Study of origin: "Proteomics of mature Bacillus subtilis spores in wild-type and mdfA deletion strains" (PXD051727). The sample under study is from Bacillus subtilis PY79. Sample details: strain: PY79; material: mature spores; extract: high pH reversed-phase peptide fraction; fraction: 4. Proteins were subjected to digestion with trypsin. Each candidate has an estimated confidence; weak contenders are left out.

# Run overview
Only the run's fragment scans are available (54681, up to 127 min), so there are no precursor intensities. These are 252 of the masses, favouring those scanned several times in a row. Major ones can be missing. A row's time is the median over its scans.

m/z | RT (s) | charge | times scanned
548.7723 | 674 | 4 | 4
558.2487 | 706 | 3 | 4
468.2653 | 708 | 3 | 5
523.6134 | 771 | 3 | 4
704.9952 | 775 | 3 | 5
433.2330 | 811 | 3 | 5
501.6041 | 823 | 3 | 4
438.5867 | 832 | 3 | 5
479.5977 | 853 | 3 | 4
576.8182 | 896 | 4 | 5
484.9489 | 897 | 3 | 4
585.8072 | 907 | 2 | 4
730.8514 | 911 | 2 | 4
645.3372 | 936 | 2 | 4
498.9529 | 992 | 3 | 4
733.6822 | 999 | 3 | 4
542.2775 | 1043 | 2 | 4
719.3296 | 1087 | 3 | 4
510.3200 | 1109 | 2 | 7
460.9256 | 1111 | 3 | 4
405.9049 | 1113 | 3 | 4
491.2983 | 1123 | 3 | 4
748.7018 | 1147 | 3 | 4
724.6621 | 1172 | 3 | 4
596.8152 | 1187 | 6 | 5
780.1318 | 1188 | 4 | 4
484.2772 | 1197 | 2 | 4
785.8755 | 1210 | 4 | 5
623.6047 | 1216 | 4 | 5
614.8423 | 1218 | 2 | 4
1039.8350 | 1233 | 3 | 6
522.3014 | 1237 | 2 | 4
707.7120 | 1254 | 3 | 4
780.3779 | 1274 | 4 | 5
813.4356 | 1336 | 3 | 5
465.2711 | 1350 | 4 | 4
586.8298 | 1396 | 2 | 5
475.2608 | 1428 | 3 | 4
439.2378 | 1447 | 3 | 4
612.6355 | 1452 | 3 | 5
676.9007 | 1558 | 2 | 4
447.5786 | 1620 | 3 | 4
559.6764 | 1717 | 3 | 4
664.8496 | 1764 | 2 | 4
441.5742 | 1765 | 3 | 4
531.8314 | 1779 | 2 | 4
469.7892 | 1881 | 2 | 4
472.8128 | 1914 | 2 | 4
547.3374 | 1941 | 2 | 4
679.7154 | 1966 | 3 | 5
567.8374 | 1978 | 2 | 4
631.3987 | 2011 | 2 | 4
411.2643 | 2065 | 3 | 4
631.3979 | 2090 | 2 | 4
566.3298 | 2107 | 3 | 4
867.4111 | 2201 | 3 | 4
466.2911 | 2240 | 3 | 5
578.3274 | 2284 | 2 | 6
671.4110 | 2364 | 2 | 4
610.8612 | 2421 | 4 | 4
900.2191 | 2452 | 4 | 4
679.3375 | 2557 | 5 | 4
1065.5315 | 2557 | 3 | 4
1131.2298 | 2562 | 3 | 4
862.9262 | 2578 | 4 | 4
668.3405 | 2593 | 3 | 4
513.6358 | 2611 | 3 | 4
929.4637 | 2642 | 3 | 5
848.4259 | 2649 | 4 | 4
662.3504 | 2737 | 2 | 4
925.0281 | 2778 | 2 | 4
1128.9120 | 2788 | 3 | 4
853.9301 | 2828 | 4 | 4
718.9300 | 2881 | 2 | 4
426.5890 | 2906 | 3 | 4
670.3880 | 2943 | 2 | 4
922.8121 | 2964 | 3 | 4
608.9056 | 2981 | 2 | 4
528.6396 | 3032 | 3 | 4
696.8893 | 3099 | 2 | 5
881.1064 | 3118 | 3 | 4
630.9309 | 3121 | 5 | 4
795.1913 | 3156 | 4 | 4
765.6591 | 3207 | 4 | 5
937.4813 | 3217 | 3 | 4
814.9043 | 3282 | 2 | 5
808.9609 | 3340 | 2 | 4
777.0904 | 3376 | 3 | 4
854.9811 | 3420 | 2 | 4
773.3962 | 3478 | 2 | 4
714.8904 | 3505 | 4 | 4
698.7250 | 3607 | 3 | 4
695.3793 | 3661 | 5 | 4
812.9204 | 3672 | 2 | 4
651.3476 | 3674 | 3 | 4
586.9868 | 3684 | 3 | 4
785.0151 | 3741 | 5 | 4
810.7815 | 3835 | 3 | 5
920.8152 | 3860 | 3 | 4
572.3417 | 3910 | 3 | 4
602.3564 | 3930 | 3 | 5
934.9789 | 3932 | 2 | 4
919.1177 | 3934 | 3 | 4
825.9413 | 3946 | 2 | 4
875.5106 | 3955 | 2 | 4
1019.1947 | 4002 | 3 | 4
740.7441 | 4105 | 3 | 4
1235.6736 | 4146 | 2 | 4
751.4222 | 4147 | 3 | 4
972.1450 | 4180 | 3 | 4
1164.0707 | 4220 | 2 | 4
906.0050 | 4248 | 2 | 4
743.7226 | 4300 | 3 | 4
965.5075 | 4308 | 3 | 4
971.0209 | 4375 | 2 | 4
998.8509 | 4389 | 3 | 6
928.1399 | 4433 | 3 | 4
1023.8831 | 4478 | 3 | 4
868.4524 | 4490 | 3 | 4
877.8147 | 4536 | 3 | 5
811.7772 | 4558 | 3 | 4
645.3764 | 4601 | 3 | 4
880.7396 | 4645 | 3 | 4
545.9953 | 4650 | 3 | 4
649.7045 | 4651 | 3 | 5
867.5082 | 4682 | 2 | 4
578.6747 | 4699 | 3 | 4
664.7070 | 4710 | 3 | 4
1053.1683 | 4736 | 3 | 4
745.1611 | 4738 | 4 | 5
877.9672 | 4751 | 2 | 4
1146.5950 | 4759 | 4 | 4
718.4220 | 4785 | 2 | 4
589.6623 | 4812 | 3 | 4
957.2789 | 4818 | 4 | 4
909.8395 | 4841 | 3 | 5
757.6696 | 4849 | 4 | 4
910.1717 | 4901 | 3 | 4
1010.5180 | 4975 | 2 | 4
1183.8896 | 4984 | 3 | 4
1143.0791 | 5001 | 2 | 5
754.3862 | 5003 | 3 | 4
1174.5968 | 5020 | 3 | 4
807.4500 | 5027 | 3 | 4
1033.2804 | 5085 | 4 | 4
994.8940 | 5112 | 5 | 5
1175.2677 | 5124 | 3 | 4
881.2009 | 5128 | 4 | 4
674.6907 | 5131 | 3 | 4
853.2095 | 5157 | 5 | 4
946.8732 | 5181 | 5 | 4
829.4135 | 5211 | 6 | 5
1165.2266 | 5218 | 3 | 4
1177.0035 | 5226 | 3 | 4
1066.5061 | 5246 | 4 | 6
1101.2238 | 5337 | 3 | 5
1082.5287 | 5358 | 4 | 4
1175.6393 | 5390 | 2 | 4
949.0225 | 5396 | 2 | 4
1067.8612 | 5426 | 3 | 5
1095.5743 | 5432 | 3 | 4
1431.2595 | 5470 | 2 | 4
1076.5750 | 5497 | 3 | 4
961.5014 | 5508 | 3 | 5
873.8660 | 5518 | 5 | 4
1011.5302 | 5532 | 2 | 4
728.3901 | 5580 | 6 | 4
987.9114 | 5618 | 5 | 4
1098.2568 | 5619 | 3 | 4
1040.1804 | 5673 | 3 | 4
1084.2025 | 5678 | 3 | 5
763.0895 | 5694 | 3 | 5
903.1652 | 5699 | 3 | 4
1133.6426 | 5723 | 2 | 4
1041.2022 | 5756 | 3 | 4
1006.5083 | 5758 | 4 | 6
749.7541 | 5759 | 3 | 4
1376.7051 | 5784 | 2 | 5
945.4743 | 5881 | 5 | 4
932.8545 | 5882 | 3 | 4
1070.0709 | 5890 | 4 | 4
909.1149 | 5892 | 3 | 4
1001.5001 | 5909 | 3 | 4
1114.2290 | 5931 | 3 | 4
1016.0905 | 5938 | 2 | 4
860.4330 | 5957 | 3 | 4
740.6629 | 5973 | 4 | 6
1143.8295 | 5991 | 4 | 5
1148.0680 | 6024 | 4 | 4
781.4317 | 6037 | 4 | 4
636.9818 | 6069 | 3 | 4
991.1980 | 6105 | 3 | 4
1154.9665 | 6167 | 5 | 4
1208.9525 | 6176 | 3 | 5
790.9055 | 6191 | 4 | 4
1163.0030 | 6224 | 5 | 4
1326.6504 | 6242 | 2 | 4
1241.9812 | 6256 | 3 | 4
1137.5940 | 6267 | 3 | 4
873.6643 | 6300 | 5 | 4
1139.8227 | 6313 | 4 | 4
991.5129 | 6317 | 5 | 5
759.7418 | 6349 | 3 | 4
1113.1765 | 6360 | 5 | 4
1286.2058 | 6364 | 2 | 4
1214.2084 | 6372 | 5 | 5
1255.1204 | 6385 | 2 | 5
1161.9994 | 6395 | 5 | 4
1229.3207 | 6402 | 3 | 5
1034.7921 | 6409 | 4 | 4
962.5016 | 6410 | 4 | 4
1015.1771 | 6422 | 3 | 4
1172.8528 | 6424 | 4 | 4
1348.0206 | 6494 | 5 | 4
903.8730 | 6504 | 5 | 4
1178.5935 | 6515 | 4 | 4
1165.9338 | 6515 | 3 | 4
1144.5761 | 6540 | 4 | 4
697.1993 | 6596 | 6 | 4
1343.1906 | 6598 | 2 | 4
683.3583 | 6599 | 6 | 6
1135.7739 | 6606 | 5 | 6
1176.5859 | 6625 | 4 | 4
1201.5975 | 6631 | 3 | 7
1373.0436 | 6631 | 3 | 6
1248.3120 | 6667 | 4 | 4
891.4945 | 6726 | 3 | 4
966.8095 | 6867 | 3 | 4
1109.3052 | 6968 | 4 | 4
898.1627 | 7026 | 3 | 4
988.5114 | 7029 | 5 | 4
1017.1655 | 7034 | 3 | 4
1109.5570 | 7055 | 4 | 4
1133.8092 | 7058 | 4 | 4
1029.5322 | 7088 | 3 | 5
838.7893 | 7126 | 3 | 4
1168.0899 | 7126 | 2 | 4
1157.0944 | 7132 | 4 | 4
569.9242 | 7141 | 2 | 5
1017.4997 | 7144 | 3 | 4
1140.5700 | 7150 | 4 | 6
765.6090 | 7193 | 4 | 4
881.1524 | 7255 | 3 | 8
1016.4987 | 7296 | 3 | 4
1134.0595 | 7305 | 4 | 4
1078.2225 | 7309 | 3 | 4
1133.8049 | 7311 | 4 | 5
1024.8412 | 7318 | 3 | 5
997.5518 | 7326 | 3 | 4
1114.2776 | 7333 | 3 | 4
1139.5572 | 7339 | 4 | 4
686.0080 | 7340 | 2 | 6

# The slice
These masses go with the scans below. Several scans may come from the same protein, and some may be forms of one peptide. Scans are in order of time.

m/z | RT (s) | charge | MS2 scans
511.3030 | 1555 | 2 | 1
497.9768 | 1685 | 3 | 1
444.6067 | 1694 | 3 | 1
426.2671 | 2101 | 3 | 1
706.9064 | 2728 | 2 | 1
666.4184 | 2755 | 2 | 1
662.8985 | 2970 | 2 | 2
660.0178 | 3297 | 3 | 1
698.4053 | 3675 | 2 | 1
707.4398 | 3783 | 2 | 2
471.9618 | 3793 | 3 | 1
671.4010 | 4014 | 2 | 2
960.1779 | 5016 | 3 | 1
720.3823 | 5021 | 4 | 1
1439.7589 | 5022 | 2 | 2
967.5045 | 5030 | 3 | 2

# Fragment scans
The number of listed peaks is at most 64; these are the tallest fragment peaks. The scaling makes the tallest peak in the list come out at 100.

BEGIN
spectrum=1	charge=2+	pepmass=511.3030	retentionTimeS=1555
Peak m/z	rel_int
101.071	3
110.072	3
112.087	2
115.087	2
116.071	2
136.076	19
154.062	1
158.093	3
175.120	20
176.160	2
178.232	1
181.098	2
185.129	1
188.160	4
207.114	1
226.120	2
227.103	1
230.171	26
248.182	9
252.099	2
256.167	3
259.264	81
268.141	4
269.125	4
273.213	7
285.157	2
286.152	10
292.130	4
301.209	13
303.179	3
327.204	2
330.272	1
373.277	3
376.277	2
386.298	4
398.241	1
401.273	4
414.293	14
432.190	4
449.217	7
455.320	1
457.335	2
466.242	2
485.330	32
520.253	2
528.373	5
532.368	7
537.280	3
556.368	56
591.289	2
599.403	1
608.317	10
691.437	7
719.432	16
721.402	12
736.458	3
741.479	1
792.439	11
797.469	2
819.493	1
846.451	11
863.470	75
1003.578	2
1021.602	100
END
ID: [TMT6plex]-AIAAYQR
Conf.: near certain
Explained peaks: 101.071 imm. Q | 112.087 imm. R-NH3 | 136.076 imm. Y | 158.093 y1-NH3 | 175.120 y1 | 230.171 cleaved tag | 256.167 int IAA | 273.213 a1 | 286.152 y2-NH3 | 301.209 b1 | 303.179 y2 | 386.298 a2 | 414.293 b2 | 449.217 y3-NH3 | 457.335 a3 | 466.242 y3 | 485.330 b3 | 520.253 y4-NH3 | 528.373 a4 | 537.280 y4 | 556.368 b4 | 591.289 y5-NH3 | 608.317 y5 | 691.437 a5 | 719.432 b5 | 721.402 y6 | 1021.602 p

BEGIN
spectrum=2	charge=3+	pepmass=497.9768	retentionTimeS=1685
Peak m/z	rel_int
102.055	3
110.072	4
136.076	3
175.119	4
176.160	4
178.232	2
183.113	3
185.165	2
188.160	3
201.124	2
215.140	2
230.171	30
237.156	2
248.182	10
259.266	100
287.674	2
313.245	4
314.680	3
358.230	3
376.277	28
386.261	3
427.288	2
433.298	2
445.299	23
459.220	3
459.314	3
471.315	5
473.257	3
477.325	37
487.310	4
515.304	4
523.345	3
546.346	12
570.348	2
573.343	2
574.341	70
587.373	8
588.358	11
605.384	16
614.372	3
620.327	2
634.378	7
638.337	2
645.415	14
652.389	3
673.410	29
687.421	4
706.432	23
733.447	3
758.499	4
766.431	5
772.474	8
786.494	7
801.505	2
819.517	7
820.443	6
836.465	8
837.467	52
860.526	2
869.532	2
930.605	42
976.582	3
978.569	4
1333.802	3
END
ID: SK[TMT6plex]EVLTQTK[TMT6plex]
Conf.: near certain
Explained peaks: 102.055 imm. E | 215.140 int LT | 230.171 cleaved tag | 287.674 b3(2+) | 376.277 y1 | 427.288 b2-H2O | 445.299 b2 | 459.314 y2-H2O | 477.325 y2 | 487.310 int K[TMT6plex]E | 546.346 a3 | 574.341 b3 | 587.373 y3-H2O | 588.358 y3-NH3 | 605.384 y3 | 645.415 a4 | 673.410 b4 | 706.432 y4 | 758.499 a5 | 786.494 b5 | 801.505 y5-H2O | 819.517 y5 | 869.532 b6-H2O

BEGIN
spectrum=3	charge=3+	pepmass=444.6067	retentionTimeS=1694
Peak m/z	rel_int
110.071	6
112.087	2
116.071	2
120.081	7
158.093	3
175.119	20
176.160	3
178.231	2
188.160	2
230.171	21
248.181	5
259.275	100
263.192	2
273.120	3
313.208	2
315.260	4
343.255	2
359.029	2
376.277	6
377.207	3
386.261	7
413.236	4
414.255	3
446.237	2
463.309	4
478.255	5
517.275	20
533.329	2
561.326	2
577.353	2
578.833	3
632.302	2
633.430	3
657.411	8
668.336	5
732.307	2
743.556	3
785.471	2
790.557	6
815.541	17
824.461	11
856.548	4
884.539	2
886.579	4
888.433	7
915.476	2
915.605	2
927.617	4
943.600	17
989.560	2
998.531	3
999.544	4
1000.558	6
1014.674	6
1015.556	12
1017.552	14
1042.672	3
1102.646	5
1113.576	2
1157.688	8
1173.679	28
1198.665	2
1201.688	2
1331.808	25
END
ID: [TMT6plex]-LK[TMT6plex]DAGVDR
Conf.: near certain
Explained peaks: 112.087 imm. R-NH3 | 158.093 y1-NH3 | 175.119 y1 | 230.171 cleaved tag | 273.120 y2-NH3 | 315.260 a1 | 343.255 b1 | 446.237 y4 | 517.275 y5 | 632.302 y6 | 815.541 b3 | 886.579 b4 | 915.605 a5 | 943.600 b5 | 989.560 y7 | 1014.674 a6 | 1042.672 b6 | 1157.688 b7 | 1331.808 p

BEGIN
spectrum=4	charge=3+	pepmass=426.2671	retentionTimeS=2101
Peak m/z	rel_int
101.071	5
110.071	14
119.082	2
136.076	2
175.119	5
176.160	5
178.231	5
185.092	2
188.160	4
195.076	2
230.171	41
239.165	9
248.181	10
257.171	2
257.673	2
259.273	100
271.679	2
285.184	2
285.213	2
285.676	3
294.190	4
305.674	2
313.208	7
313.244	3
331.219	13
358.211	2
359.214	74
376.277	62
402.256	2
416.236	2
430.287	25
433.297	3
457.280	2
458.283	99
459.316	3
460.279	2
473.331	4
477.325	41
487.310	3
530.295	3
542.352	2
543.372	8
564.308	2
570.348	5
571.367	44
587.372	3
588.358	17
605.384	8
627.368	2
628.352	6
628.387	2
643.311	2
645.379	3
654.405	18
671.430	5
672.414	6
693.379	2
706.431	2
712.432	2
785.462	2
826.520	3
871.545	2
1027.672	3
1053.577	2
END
Relative to scan 2, this peptide measures about 215.13 Da lighter. The peaks in common include that scan's y1, y2, y3 and y4. Moved by the same mass: scan 2's b3 to 359.214 (b1 here), b4 to 458.283 (b2 here), b5 to 571.367 (b3 here).
ID: [TMT6plex]-EVLTQTK[TMT6plex]
Conf.: near certain
Explained peaks: 101.071 imm. Q | 230.171 cleaved tag | 239.165 y2(2+) | 294.190 y3-H2O(2+) | 331.219 a1 | 359.214 b1 | 376.277 y1 | 430.287 a2 | 458.283 b2 | 459.316 y2-H2O | 477.325 y2 | 543.372 a3 | 571.367 b3 | 587.372 y3-H2O | 588.358 y3-NH3 | 605.384 y3 | 654.405 b4-H2O | 672.414 b4 | 706.431 y4

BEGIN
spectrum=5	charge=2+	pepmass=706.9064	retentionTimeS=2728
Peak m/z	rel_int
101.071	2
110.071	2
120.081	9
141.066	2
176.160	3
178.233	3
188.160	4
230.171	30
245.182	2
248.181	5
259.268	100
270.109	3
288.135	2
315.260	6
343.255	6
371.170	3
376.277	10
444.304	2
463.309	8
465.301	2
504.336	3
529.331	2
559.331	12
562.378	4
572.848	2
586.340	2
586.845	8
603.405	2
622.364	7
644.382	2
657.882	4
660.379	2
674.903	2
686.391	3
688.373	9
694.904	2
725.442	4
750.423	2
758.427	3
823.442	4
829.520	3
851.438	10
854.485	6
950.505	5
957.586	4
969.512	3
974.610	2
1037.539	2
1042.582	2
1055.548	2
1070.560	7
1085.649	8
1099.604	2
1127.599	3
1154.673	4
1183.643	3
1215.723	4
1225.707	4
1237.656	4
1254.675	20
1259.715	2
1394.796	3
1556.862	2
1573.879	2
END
ID: [TMT6plex]-LTDEYVSK[TMT6plex]
Conf.: near certain
Explained peaks: 230.171 cleaved tag | 315.260 a1 | 343.255 b1 | 376.277 y1 | 444.304 b2 | 463.309 y2 | 559.331 b3 | 562.378 y3 | 660.379 a4 | 688.373 b4 | 725.442 y4 | 823.442 a5 | 851.438 b5 | 854.485 y5 | 950.505 b6 | 969.512 y6 | 1037.539 b7 | 1070.560 y7

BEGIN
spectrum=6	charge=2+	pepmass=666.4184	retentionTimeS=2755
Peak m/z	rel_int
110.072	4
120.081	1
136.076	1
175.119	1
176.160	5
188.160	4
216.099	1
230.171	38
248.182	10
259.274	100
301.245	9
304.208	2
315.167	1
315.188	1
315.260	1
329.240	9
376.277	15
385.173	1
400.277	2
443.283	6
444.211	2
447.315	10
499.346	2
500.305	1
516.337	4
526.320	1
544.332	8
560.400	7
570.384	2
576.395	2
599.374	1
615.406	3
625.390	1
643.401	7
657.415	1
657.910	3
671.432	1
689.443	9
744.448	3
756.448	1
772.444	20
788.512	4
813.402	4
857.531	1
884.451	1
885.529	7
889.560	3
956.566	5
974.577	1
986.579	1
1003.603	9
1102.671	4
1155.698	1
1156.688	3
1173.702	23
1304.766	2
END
ID: [TMT6plex]-VNTVEIAK[TMT6plex]
Conf.: near certain
Explained peaks: 230.171 cleaved tag | 301.245 a1 | 315.167 int NTV | 329.240 b1 | 376.277 y1 | 443.283 b2 | 444.211 int NTVE | 447.315 y2 | 516.337 a3 | 526.320 b3-H2O | 544.332 b3 | 560.400 y3 | 615.406 a4 | 625.390 b4-H2O | 643.401 b4 | 657.415 p-H2O(2+) | 657.910 p-NH3(2+) | 671.432 y4-H2O | 689.443 y4 | 744.448 a5 | 772.444 b5 | 788.512 y5 | 857.531 a6 | 885.529 b6 | 889.560 y6 | 956.566 b7 | 986.579 y7-NH3 | 1003.603 y7

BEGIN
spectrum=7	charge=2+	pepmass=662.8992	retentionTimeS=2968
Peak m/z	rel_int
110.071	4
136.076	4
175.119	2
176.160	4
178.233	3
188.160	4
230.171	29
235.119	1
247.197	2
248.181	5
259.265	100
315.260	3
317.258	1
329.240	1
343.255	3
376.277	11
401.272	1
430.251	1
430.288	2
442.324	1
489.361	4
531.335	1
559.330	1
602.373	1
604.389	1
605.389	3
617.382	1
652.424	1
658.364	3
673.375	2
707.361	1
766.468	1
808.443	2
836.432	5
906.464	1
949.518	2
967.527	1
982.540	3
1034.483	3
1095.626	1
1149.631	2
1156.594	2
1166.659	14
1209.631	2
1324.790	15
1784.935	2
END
ID: [TMT6plex]-LSENYLK[TMT6plex]
Conf.: near certain
Explained peaks: 136.076 imm. Y | 230.171 cleaved tag | 315.260 a1 | 343.255 b1 | 376.277 y1 | 430.288 b2 | 489.361 y2 | 531.335 a3 | 559.330 b3 | 652.424 y3 | 673.375 b4 | 766.468 y4 | 808.443 a5 | 836.432 b5 | 949.518 b6 | 982.540 y6 | 1324.790 p

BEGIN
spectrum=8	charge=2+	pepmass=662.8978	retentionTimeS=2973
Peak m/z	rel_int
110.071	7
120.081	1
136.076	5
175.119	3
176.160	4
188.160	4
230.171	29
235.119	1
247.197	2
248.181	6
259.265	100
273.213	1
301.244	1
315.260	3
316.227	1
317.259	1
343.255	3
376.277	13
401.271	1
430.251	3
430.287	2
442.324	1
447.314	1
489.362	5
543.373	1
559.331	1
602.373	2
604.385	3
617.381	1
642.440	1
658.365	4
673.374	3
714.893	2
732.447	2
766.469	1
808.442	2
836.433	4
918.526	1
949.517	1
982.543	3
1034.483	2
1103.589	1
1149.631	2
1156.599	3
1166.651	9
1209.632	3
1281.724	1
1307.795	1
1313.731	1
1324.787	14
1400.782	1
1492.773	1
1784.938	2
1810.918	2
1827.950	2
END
The same precursor as scan 7 and at about the same time. Shared peaks include that scan's b3, b4, b5, b6, y1, y2, y4 and y6.
ID: [TMT6plex]-LSENYLK[TMT6plex]
Conf.: near certain
Explained peaks: 136.076 imm. Y | 230.171 cleaved tag | 315.260 a1 | 343.255 b1 | 376.277 y1 | 430.287 b2 | 489.362 y2 | 559.331 b3 | 673.374 b4 | 766.469 y4 | 808.442 a5 | 836.433 b5 | 949.517 b6 | 982.543 y6 | 1324.787 p

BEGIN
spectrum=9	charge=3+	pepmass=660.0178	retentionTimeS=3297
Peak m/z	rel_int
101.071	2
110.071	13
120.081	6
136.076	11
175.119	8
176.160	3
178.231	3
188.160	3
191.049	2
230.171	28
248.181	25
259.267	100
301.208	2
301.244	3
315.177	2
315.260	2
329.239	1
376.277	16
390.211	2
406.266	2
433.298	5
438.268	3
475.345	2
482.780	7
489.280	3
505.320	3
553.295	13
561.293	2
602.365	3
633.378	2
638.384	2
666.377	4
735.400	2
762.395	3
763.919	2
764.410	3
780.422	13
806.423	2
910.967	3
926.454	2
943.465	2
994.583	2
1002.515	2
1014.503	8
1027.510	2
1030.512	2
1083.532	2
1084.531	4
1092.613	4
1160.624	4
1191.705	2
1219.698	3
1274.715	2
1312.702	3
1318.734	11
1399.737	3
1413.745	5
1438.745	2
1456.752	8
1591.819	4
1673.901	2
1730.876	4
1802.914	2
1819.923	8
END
ID: [TMT6plex]-AHDLNIGTYC[Carbamidomethyl]IVASGR via the M+2 peak
Conf.: near certain
Explained peaks: 110.071 imm. H | 136.076 imm. Y | 175.119 y1 | 230.171 cleaved tag | 301.208 b1 | 390.211 y4 | 438.268 b2 | 489.280 y5 | 553.295 b3 | 602.365 y6 | 638.384 a4 | 666.377 b4 | 762.395 y7 | 780.422 b5 | 1083.532 y10 | 1084.531 y10 isotope

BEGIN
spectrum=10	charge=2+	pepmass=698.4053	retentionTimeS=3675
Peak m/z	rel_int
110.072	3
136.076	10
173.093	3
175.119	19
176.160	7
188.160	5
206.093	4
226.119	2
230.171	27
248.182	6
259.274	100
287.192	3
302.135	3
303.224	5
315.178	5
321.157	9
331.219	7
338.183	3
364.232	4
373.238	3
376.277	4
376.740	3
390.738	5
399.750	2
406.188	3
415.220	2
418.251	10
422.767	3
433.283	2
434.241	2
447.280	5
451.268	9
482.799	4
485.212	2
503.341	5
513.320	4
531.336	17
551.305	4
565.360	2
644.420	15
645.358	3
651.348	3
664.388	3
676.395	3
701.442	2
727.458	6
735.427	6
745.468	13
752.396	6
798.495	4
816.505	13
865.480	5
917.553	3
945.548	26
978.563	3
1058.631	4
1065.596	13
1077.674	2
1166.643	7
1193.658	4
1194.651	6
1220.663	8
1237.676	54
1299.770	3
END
ID: [TMT6plex]-TSLITAEIYR
Conf.: near certain
Explained peaks: 136.076 imm. Y | 175.119 y1 | 230.171 cleaved tag | 302.135 int TAE | 303.224 a1 | 321.157 y2-NH3 | 331.219 b1 | 338.183 y2 | 415.220 int ITAE | 418.251 b2 | 434.241 y3-NH3 | 451.268 y3 | 503.341 a3 | 513.320 b3-H2O | 531.336 b3 | 644.420 b4 | 651.348 y5 | 727.458 b5-H2O | 745.468 b5 | 752.396 y6 | 798.495 b6-H2O | 816.505 b6 | 865.480 y7 | 917.553 a7 | 945.548 b7 | 978.563 y8 | 1058.631 b8 | 1065.596 y9

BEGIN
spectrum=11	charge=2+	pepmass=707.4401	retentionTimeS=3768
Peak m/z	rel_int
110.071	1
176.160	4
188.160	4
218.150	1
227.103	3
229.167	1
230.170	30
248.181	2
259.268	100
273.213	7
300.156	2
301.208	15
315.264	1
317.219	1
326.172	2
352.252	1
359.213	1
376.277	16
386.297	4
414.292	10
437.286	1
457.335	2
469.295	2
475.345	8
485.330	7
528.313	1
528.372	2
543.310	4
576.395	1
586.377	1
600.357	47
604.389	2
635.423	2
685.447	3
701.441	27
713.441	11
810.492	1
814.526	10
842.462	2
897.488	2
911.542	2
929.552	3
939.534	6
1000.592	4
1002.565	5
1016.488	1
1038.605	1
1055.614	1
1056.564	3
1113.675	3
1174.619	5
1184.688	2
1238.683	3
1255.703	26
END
ID: [TMT6plex]-ALADLPEVK[TMT6plex]
Conf.: near certain
Explained peaks: 227.103 int PE | 230.170 cleaved tag | 273.213 a1 | 300.156 int LAD | 301.208 b1 | 326.172 int DLP | 376.277 y1 | 386.297 a2 | 414.292 b2 | 457.335 a3 | 475.345 y2 | 485.330 b3 | 586.377 y3-H2O | 600.357 b4 | 604.389 y3 | 685.447 a5 | 701.441 y4 | 713.441 b5 | 810.492 b6 | 814.526 y5 | 911.542 y6-H2O | 929.552 y6 | 939.534 b7 | 1000.592 y7 | 1038.605 b8 | 1113.675 y8

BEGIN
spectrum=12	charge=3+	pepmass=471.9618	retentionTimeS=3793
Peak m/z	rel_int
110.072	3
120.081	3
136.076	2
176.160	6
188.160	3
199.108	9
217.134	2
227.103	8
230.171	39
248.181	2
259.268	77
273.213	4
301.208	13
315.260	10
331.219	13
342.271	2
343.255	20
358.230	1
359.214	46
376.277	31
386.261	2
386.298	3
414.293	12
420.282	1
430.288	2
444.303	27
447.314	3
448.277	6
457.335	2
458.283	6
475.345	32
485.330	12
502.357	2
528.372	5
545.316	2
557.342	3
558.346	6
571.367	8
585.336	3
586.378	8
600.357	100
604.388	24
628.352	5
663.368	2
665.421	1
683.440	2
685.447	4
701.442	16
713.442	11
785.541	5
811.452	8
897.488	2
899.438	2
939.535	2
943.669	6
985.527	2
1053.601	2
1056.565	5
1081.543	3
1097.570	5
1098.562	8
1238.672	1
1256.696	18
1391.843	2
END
Same neutral mass as scan 11, in a different charge state and at about the same time. The peaks in common include that scan's b3, b4, b5, b7, y1, y2, y3 and y4.
ID: [TMT6plex]-ALADLPEVK[TMT6plex]
Conf.: near certain
Explained peaks: 199.108 int PE-CO | 227.103 int PE | 230.171 cleaved tag | 273.213 a1 | 301.208 b1 | 376.277 y1 | 386.298 a2 | 414.293 b2 | 457.335 a3 | 475.345 y2 | 485.330 b3 | 557.342 y8(2+) | 586.378 y3-H2O | 600.357 b4 | 604.388 y3 | 685.447 a5 | 701.442 y4 | 713.442 b5 | 939.535 b7

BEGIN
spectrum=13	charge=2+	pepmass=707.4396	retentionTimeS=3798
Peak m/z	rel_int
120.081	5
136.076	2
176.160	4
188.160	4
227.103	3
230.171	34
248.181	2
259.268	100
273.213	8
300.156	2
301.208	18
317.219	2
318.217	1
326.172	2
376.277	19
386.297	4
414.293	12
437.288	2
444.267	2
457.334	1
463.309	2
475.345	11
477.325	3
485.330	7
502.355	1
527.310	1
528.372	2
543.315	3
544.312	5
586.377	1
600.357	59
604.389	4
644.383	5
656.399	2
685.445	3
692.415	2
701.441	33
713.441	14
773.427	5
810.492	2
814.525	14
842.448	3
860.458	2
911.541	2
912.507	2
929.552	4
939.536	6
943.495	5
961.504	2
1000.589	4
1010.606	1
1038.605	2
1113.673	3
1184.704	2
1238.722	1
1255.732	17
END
Same precursor as scan 11. The peaks in common include that scan's y1, y2, y3, y4, y5, y6, y7 and y8.
ID: [TMT6plex]-ALADLPEVK[TMT6plex]
Conf.: near certain
Explained peaks: 227.103 int PE | 230.171 cleaved tag | 273.213 a1 | 300.156 int LAD | 301.208 b1 | 326.172 int DLP | 376.277 y1 | 386.297 a2 | 414.293 b2 | 457.334 a3 | 475.345 y2 | 485.330 b3 | 586.377 y3-H2O | 600.357 b4 | 604.389 y3 | 685.445 a5 | 701.441 y4 | 713.441 b5 | 810.492 b6 | 814.525 y5 | 911.541 y6-H2O | 929.552 y6 | 939.536 b7 | 1000.589 y7 | 1010.606 a8 | 1038.605 b8 | 1113.673 y8
Probable second peptide in the scan: [TMT6plex]-DVTVESTFVGYSQTK[TMT6plex] (3+), giving 444.267 b2 | 477.325 y2 | 644.383 b4 | 692.415 y4 | 773.427 b5 | 860.458 b6 | 912.507 y6 | 961.504 b7

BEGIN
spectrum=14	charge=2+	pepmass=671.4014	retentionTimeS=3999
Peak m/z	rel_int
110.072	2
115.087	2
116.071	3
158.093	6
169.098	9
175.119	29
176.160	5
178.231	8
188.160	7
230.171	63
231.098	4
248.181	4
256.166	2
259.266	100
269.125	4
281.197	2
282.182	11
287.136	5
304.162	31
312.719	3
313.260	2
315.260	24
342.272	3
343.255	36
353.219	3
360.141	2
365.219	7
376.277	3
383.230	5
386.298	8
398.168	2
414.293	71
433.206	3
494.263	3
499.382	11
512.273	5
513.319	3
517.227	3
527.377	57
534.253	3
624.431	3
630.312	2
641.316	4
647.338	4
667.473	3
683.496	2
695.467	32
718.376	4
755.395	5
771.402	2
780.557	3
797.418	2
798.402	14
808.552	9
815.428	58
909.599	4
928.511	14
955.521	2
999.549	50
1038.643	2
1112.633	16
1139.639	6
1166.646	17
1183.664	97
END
ID: [TMT6plex]-IAIPALTEER
Conf.: near certain
Explained peaks: 158.093 y1-NH3 | 169.098 int PA | 175.119 y1 | 230.171 cleaved tag | 231.098 int TE | 282.182 int AIP | 287.136 y2-NH3 | 304.162 y2 | 315.260 a1 | 343.255 b1 | 353.219 int AIPA | 360.141 int TEE | 383.230 int PALT | 386.298 a2 | 414.293 b2 | 433.206 y3 | 499.382 a3 | 512.273 int PALTE | 517.227 y4-NH3 | 527.377 b3 | 534.253 y4 | 624.431 b4 | 630.312 y5-NH3 | 641.316 int PALTEE | 647.338 y5 | 667.473 a5 | 695.467 b5 | 718.376 y6 | 780.557 a6 | 797.418 y7-H2O | 798.402 y7-NH3 | 808.552 b6 | 815.428 y7 | 909.599 b7 | 928.511 y8 | 999.549 y9 | 1038.643 b8

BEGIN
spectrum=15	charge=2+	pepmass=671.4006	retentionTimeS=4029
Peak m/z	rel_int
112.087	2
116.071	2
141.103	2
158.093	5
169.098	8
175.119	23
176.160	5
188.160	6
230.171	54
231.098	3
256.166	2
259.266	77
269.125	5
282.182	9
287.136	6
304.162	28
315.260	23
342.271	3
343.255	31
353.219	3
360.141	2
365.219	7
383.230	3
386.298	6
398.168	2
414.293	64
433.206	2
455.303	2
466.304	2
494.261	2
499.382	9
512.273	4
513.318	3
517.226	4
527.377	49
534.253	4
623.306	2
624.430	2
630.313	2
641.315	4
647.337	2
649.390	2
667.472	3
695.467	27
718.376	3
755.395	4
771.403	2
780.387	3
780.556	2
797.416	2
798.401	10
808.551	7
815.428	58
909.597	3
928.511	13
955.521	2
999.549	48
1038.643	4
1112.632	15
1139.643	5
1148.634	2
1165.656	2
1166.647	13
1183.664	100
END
Same precursor as scan 14. The peaks in common include scan 14's y2, y3, y4, y5, y6, y7, y8 and y9.
ID: [TMT6plex]-IAIPALTEER
Conf.: near certain
Explained peaks: 112.087 imm. R-NH3 | 141.103 int PA-CO | 158.093 y1-NH3 | 169.098 int PA | 175.119 y1 | 230.171 cleaved tag | 231.098 int TE | 282.182 int AIP | 287.136 y2-NH3 | 304.162 y2 | 315.260 a1 | 343.255 b1 | 353.219 int AIPA | 360.141 int TEE | 383.230 int PALT | 386.298 a2 | 414.293 b2 | 433.206 y3 | 499.382 a3 | 512.273 int PALTE | 517.226 y4-NH3 | 527.377 b3 | 534.253 y4 | 624.430 b4 | 630.313 y5-NH3 | 641.315 int PALTEE | 647.337 y5 | 667.472 a5 | 695.467 b5 | 718.376 y6 | 780.556 a6 | 797.416 y7-H2O | 798.401 y7-NH3 | 808.551 b6 | 815.428 y7 | 909.597 b7 | 928.511 y8 | 999.549 y9 | 1038.643 b8

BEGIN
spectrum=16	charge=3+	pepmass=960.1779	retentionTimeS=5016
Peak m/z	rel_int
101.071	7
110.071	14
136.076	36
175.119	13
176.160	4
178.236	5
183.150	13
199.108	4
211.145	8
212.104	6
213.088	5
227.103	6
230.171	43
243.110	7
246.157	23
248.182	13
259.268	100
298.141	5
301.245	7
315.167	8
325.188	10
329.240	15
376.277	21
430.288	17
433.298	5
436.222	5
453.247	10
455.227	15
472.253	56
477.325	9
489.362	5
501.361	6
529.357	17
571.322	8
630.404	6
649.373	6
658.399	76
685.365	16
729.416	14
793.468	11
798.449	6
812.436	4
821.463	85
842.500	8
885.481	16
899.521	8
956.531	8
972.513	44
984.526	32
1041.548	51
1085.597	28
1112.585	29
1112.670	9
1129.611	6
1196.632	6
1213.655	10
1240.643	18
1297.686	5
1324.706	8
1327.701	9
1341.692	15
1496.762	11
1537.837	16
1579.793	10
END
ID: [TMT6plex]-VTVEYYGAQTPLNQLSSINVPEAR
Conf.: near certain
Explained peaks: 101.071 imm. Q | 136.076 imm. Y | 175.119 y1 | 183.150 int PL-CO | 199.108 int TP | 211.145 int PL | 227.103 int PE | 230.171 cleaved tag | 243.110 int NQ | 246.157 y2 | 298.141 int PEA | 301.245 a1 | 315.167 int SIN | 325.188 int PLN | 329.240 b1 | 430.288 b2 | 453.247 int PLNQ | 455.227 y4-NH3 | 472.253 y4 | 501.361 a3 | 529.357 b3 | 571.322 y5 | 630.404 a4 | 658.399 b4 | 685.365 y6 | 793.468 a5 | 798.449 y7 | 821.463 b5 | 885.481 y8 | 956.531 a6 | 972.513 y9 | 984.526 b6 | 1041.548 b7 | 1085.597 y10 | 1112.585 b8 | 1196.632 y11-NH3 | 1213.655 y11 | 1240.643 b9 | 1327.701 y12 | 1341.692 b10 | 1537.837 y14

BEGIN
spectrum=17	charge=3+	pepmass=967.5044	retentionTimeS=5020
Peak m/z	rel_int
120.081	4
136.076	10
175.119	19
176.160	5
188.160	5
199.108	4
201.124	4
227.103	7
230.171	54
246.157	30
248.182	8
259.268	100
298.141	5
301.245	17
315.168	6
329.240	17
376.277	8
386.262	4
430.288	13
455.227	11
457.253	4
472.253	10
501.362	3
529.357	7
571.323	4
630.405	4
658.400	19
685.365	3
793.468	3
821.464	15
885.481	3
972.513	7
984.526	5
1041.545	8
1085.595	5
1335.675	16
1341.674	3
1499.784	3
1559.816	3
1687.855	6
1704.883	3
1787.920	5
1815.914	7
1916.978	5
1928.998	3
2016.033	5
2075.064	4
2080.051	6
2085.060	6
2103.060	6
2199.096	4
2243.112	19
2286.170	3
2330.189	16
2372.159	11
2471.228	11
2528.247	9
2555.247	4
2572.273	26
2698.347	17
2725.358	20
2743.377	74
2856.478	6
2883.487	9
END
ID: unassigned

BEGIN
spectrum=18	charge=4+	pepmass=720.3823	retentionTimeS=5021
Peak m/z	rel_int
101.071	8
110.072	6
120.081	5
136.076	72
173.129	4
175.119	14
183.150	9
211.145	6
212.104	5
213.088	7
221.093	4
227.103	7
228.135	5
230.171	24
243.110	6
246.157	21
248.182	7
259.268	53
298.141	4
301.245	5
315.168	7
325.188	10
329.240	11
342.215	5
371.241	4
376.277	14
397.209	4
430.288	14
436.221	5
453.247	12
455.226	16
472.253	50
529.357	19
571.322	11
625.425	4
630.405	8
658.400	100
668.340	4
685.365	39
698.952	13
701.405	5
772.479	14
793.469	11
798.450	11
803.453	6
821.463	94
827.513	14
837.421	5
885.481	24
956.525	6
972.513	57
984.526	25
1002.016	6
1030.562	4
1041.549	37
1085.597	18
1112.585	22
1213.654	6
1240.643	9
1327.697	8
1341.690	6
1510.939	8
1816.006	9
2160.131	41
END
Same neutral mass as scan 16, at another charge and at about the same time. The peaks in common include scan 16's y5, y6, y7, y8, y9, y10, y11 and y12.
ID: [TMT6plex]-VTVEYYGAQTPLNQLSSINVPEAR
Conf.: near certain
Explained peaks: 101.071 imm. Q | 136.076 imm. Y | 175.119 y1 | 183.150 int PL-CO | 211.145 int PL | 221.093 int YG | 227.103 int PE | 228.135 int LN | 230.171 cleaved tag | 243.110 int NQ | 246.157 y2 | 298.141 int PEA | 301.245 a1 | 315.168 int SIN | 325.188 int PLN | 329.240 b1 | 397.209 int VPEA | 430.288 b2 | 453.247 int PLNQ | 455.226 y4-NH3 | 472.253 y4 | 529.357 b3 | 571.322 y5 | 630.405 a4 | 658.400 b4 | 668.340 y6-NH3 | 685.365 y6 | 793.469 a5 | 798.450 y7 | 803.453 b5-H2O | 821.463 b5 | 885.481 y8 | 972.513 y9 | 984.526 b6 | 1041.549 b7 | 1085.597 y10 | 1112.585 b8 | 1213.654 y11 | 1240.643 b9 | 1327.697 y12 | 1341.690 b10

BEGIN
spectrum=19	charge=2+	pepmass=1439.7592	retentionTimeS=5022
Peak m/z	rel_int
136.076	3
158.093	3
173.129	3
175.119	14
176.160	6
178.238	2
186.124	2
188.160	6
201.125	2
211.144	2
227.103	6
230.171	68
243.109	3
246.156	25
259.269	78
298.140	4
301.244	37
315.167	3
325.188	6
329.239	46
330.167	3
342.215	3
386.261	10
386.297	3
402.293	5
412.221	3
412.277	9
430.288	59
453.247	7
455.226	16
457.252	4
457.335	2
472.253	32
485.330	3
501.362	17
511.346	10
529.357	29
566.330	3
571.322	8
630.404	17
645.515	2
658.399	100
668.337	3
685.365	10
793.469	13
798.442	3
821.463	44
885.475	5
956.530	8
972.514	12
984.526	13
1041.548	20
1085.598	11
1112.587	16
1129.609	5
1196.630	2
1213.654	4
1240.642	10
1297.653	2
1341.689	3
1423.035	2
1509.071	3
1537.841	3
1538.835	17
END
Same neutral mass as scan 18, at another charge and at about the same time. Shared peaks include that scan's y4, y5, y6, y7, y8, y9, y10 and y11.
ID: [TMT6plex]-VTVEYYGAQTPLNQLSSINVPEAR
Conf.: near certain
Explained peaks: 136.076 imm. Y | 158.093 y1-NH3 | 173.129 int TV-CO | 175.119 y1 | 201.125 int TV | 211.144 int PL | 227.103 int PE | 230.171 cleaved tag | 243.109 int NQ | 246.156 y2 | 298.140 int PEA | 301.244 a1 | 315.167 int SIN | 325.188 int PLN | 329.239 b1 | 330.167 int TVE | 402.293 a2 | 412.277 b2-H2O | 430.288 b2 | 453.247 int PLNQ | 455.226 y4-NH3 | 472.253 y4 | 501.362 a3 | 511.346 b3-H2O | 529.357 b3 | 566.330 int PLNQL | 571.322 y5 | 630.404 a4 | 658.399 b4 | 668.337 y6-NH3 | 685.365 y6 | 793.469 a5 | 798.442 y7 | 821.463 b5 | 885.475 y8 | 956.530 a6 | 972.514 y9 | 984.526 b6 | 1041.548 b7 | 1085.598 y10 | 1112.587 b8 | 1196.630 y11-NH3 | 1213.654 y11 | 1240.642 b9 | 1341.689 b10 | 1537.841 y14

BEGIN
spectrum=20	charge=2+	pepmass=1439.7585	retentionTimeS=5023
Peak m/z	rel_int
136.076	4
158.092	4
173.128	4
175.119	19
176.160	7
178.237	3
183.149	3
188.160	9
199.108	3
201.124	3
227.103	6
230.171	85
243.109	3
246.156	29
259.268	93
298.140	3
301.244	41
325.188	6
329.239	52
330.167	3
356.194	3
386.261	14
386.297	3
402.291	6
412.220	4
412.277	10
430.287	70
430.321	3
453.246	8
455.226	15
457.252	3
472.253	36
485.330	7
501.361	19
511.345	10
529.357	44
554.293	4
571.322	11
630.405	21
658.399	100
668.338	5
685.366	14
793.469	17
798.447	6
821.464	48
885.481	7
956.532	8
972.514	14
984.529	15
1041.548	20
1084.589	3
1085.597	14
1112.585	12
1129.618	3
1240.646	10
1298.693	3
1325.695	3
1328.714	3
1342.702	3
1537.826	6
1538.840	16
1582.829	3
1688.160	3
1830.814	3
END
Same precursor as scan 19 and at about the same time. The peaks in common include scan 19's y4, y5, y6, y7, y8, y9, y10 and y14.
ID: [TMT6plex]-VTVEYYGAQTPLNQLSSINVPEAR
Conf.: near certain
Explained peaks: 136.076 imm. Y | 158.092 y1-NH3 | 173.128 int TV-CO | 175.119 y1 | 199.108 int TP | 201.124 int TV | 227.103 int PE | 230.171 cleaved tag | 243.109 int NQ | 246.156 y2 | 298.140 int PEA | 301.244 a1 | 325.188 int PLN | 329.239 b1 | 330.167 int TVE | 356.194 int LNQ | 402.291 a2 | 412.277 b2-H2O | 430.287 b2 | 453.246 int PLNQ | 455.226 y4-NH3 | 472.253 y4 | 501.361 a3 | 511.345 b3-H2O | 529.357 b3 | 554.293 y5-NH3 | 571.322 y5 | 630.405 a4 | 658.399 b4 | 668.338 y6-NH3 | 685.366 y6 | 793.469 a5 | 798.447 y7 | 821.464 b5 | 885.481 y8 | 956.532 a6 | 972.514 y9 | 984.529 b6 | 1041.548 b7 | 1084.589 a8 | 1085.597 y10 | 1112.585 b8 | 1240.646 b9 | 1537.826 y14

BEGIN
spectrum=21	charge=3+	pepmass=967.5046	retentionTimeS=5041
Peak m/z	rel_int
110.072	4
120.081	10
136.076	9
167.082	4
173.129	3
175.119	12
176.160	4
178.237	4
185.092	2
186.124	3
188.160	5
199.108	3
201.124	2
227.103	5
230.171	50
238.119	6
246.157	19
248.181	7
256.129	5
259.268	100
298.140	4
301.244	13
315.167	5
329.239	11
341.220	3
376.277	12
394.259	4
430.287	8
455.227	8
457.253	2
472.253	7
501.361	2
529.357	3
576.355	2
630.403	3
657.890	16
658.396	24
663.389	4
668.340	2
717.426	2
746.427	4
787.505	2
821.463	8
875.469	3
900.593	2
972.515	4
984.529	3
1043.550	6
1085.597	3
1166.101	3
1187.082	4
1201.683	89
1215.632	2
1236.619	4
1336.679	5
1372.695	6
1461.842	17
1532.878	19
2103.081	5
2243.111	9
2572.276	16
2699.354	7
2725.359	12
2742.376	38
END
ID: no reliable match

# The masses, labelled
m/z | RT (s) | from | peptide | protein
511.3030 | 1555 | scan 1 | [TMT6plex]-AIAAYQR | frr
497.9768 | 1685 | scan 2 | SK[TMT6plex]EVLTQTK[TMT6plex] | frr
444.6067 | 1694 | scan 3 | [TMT6plex]-LK[TMT6plex]DAGVDR | bioB
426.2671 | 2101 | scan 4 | [TMT6plex]-EVLTQTK[TMT6plex] | frr
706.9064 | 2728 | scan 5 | [TMT6plex]-LTDEYVSK[TMT6plex] | frr
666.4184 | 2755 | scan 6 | [TMT6plex]-VNTVEIAK[TMT6plex] | bioB
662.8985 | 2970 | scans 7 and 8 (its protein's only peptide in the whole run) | [TMT6plex]-LSENYLK[TMT6plex] | hrcA (rests on one peptide)
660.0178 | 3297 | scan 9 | [TMT6plex]-AHDLNIGTYC[Carbamidomethyl]IVASGR via the M+2 peak | bioB
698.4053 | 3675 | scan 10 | [TMT6plex]-TSLITAEIYR | yceC
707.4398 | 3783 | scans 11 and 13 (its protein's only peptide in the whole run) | [TMT6plex]-ALADLPEVK[TMT6plex] | yitW (rests on one peptide)
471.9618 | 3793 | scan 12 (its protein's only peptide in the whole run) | [TMT6plex]-ALADLPEVK[TMT6plex] | yitW (rests on one peptide)
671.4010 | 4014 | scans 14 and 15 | [TMT6plex]-IAIPALTEER | frr
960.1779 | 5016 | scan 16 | [TMT6plex]-VTVEYYGAQTPLNQLSSINVPEAR | frr
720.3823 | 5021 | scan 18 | [TMT6plex]-VTVEYYGAQTPLNQLSSINVPEAR | frr
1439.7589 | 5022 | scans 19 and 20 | [TMT6plex]-VTVEYYGAQTPLNQLSSINVPEAR | frr
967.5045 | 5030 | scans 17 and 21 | unassigned | -

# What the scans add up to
- Scans 1, 2, 4, 5, 14, 15, 16, 18, 19 and 20: 6 peptides of Ribosome-recycling factor (frr, P81101). These scans cover residues 2-10, 16-22, 40-63, 100-109 and 163-170 of its 185 residues.
- Scans 3, 6 and 9: 3 peptides of Biotin synthase (bioB, P53557). These scans cover residues 100-115, 155-162 and 187-194 of its 335 residues.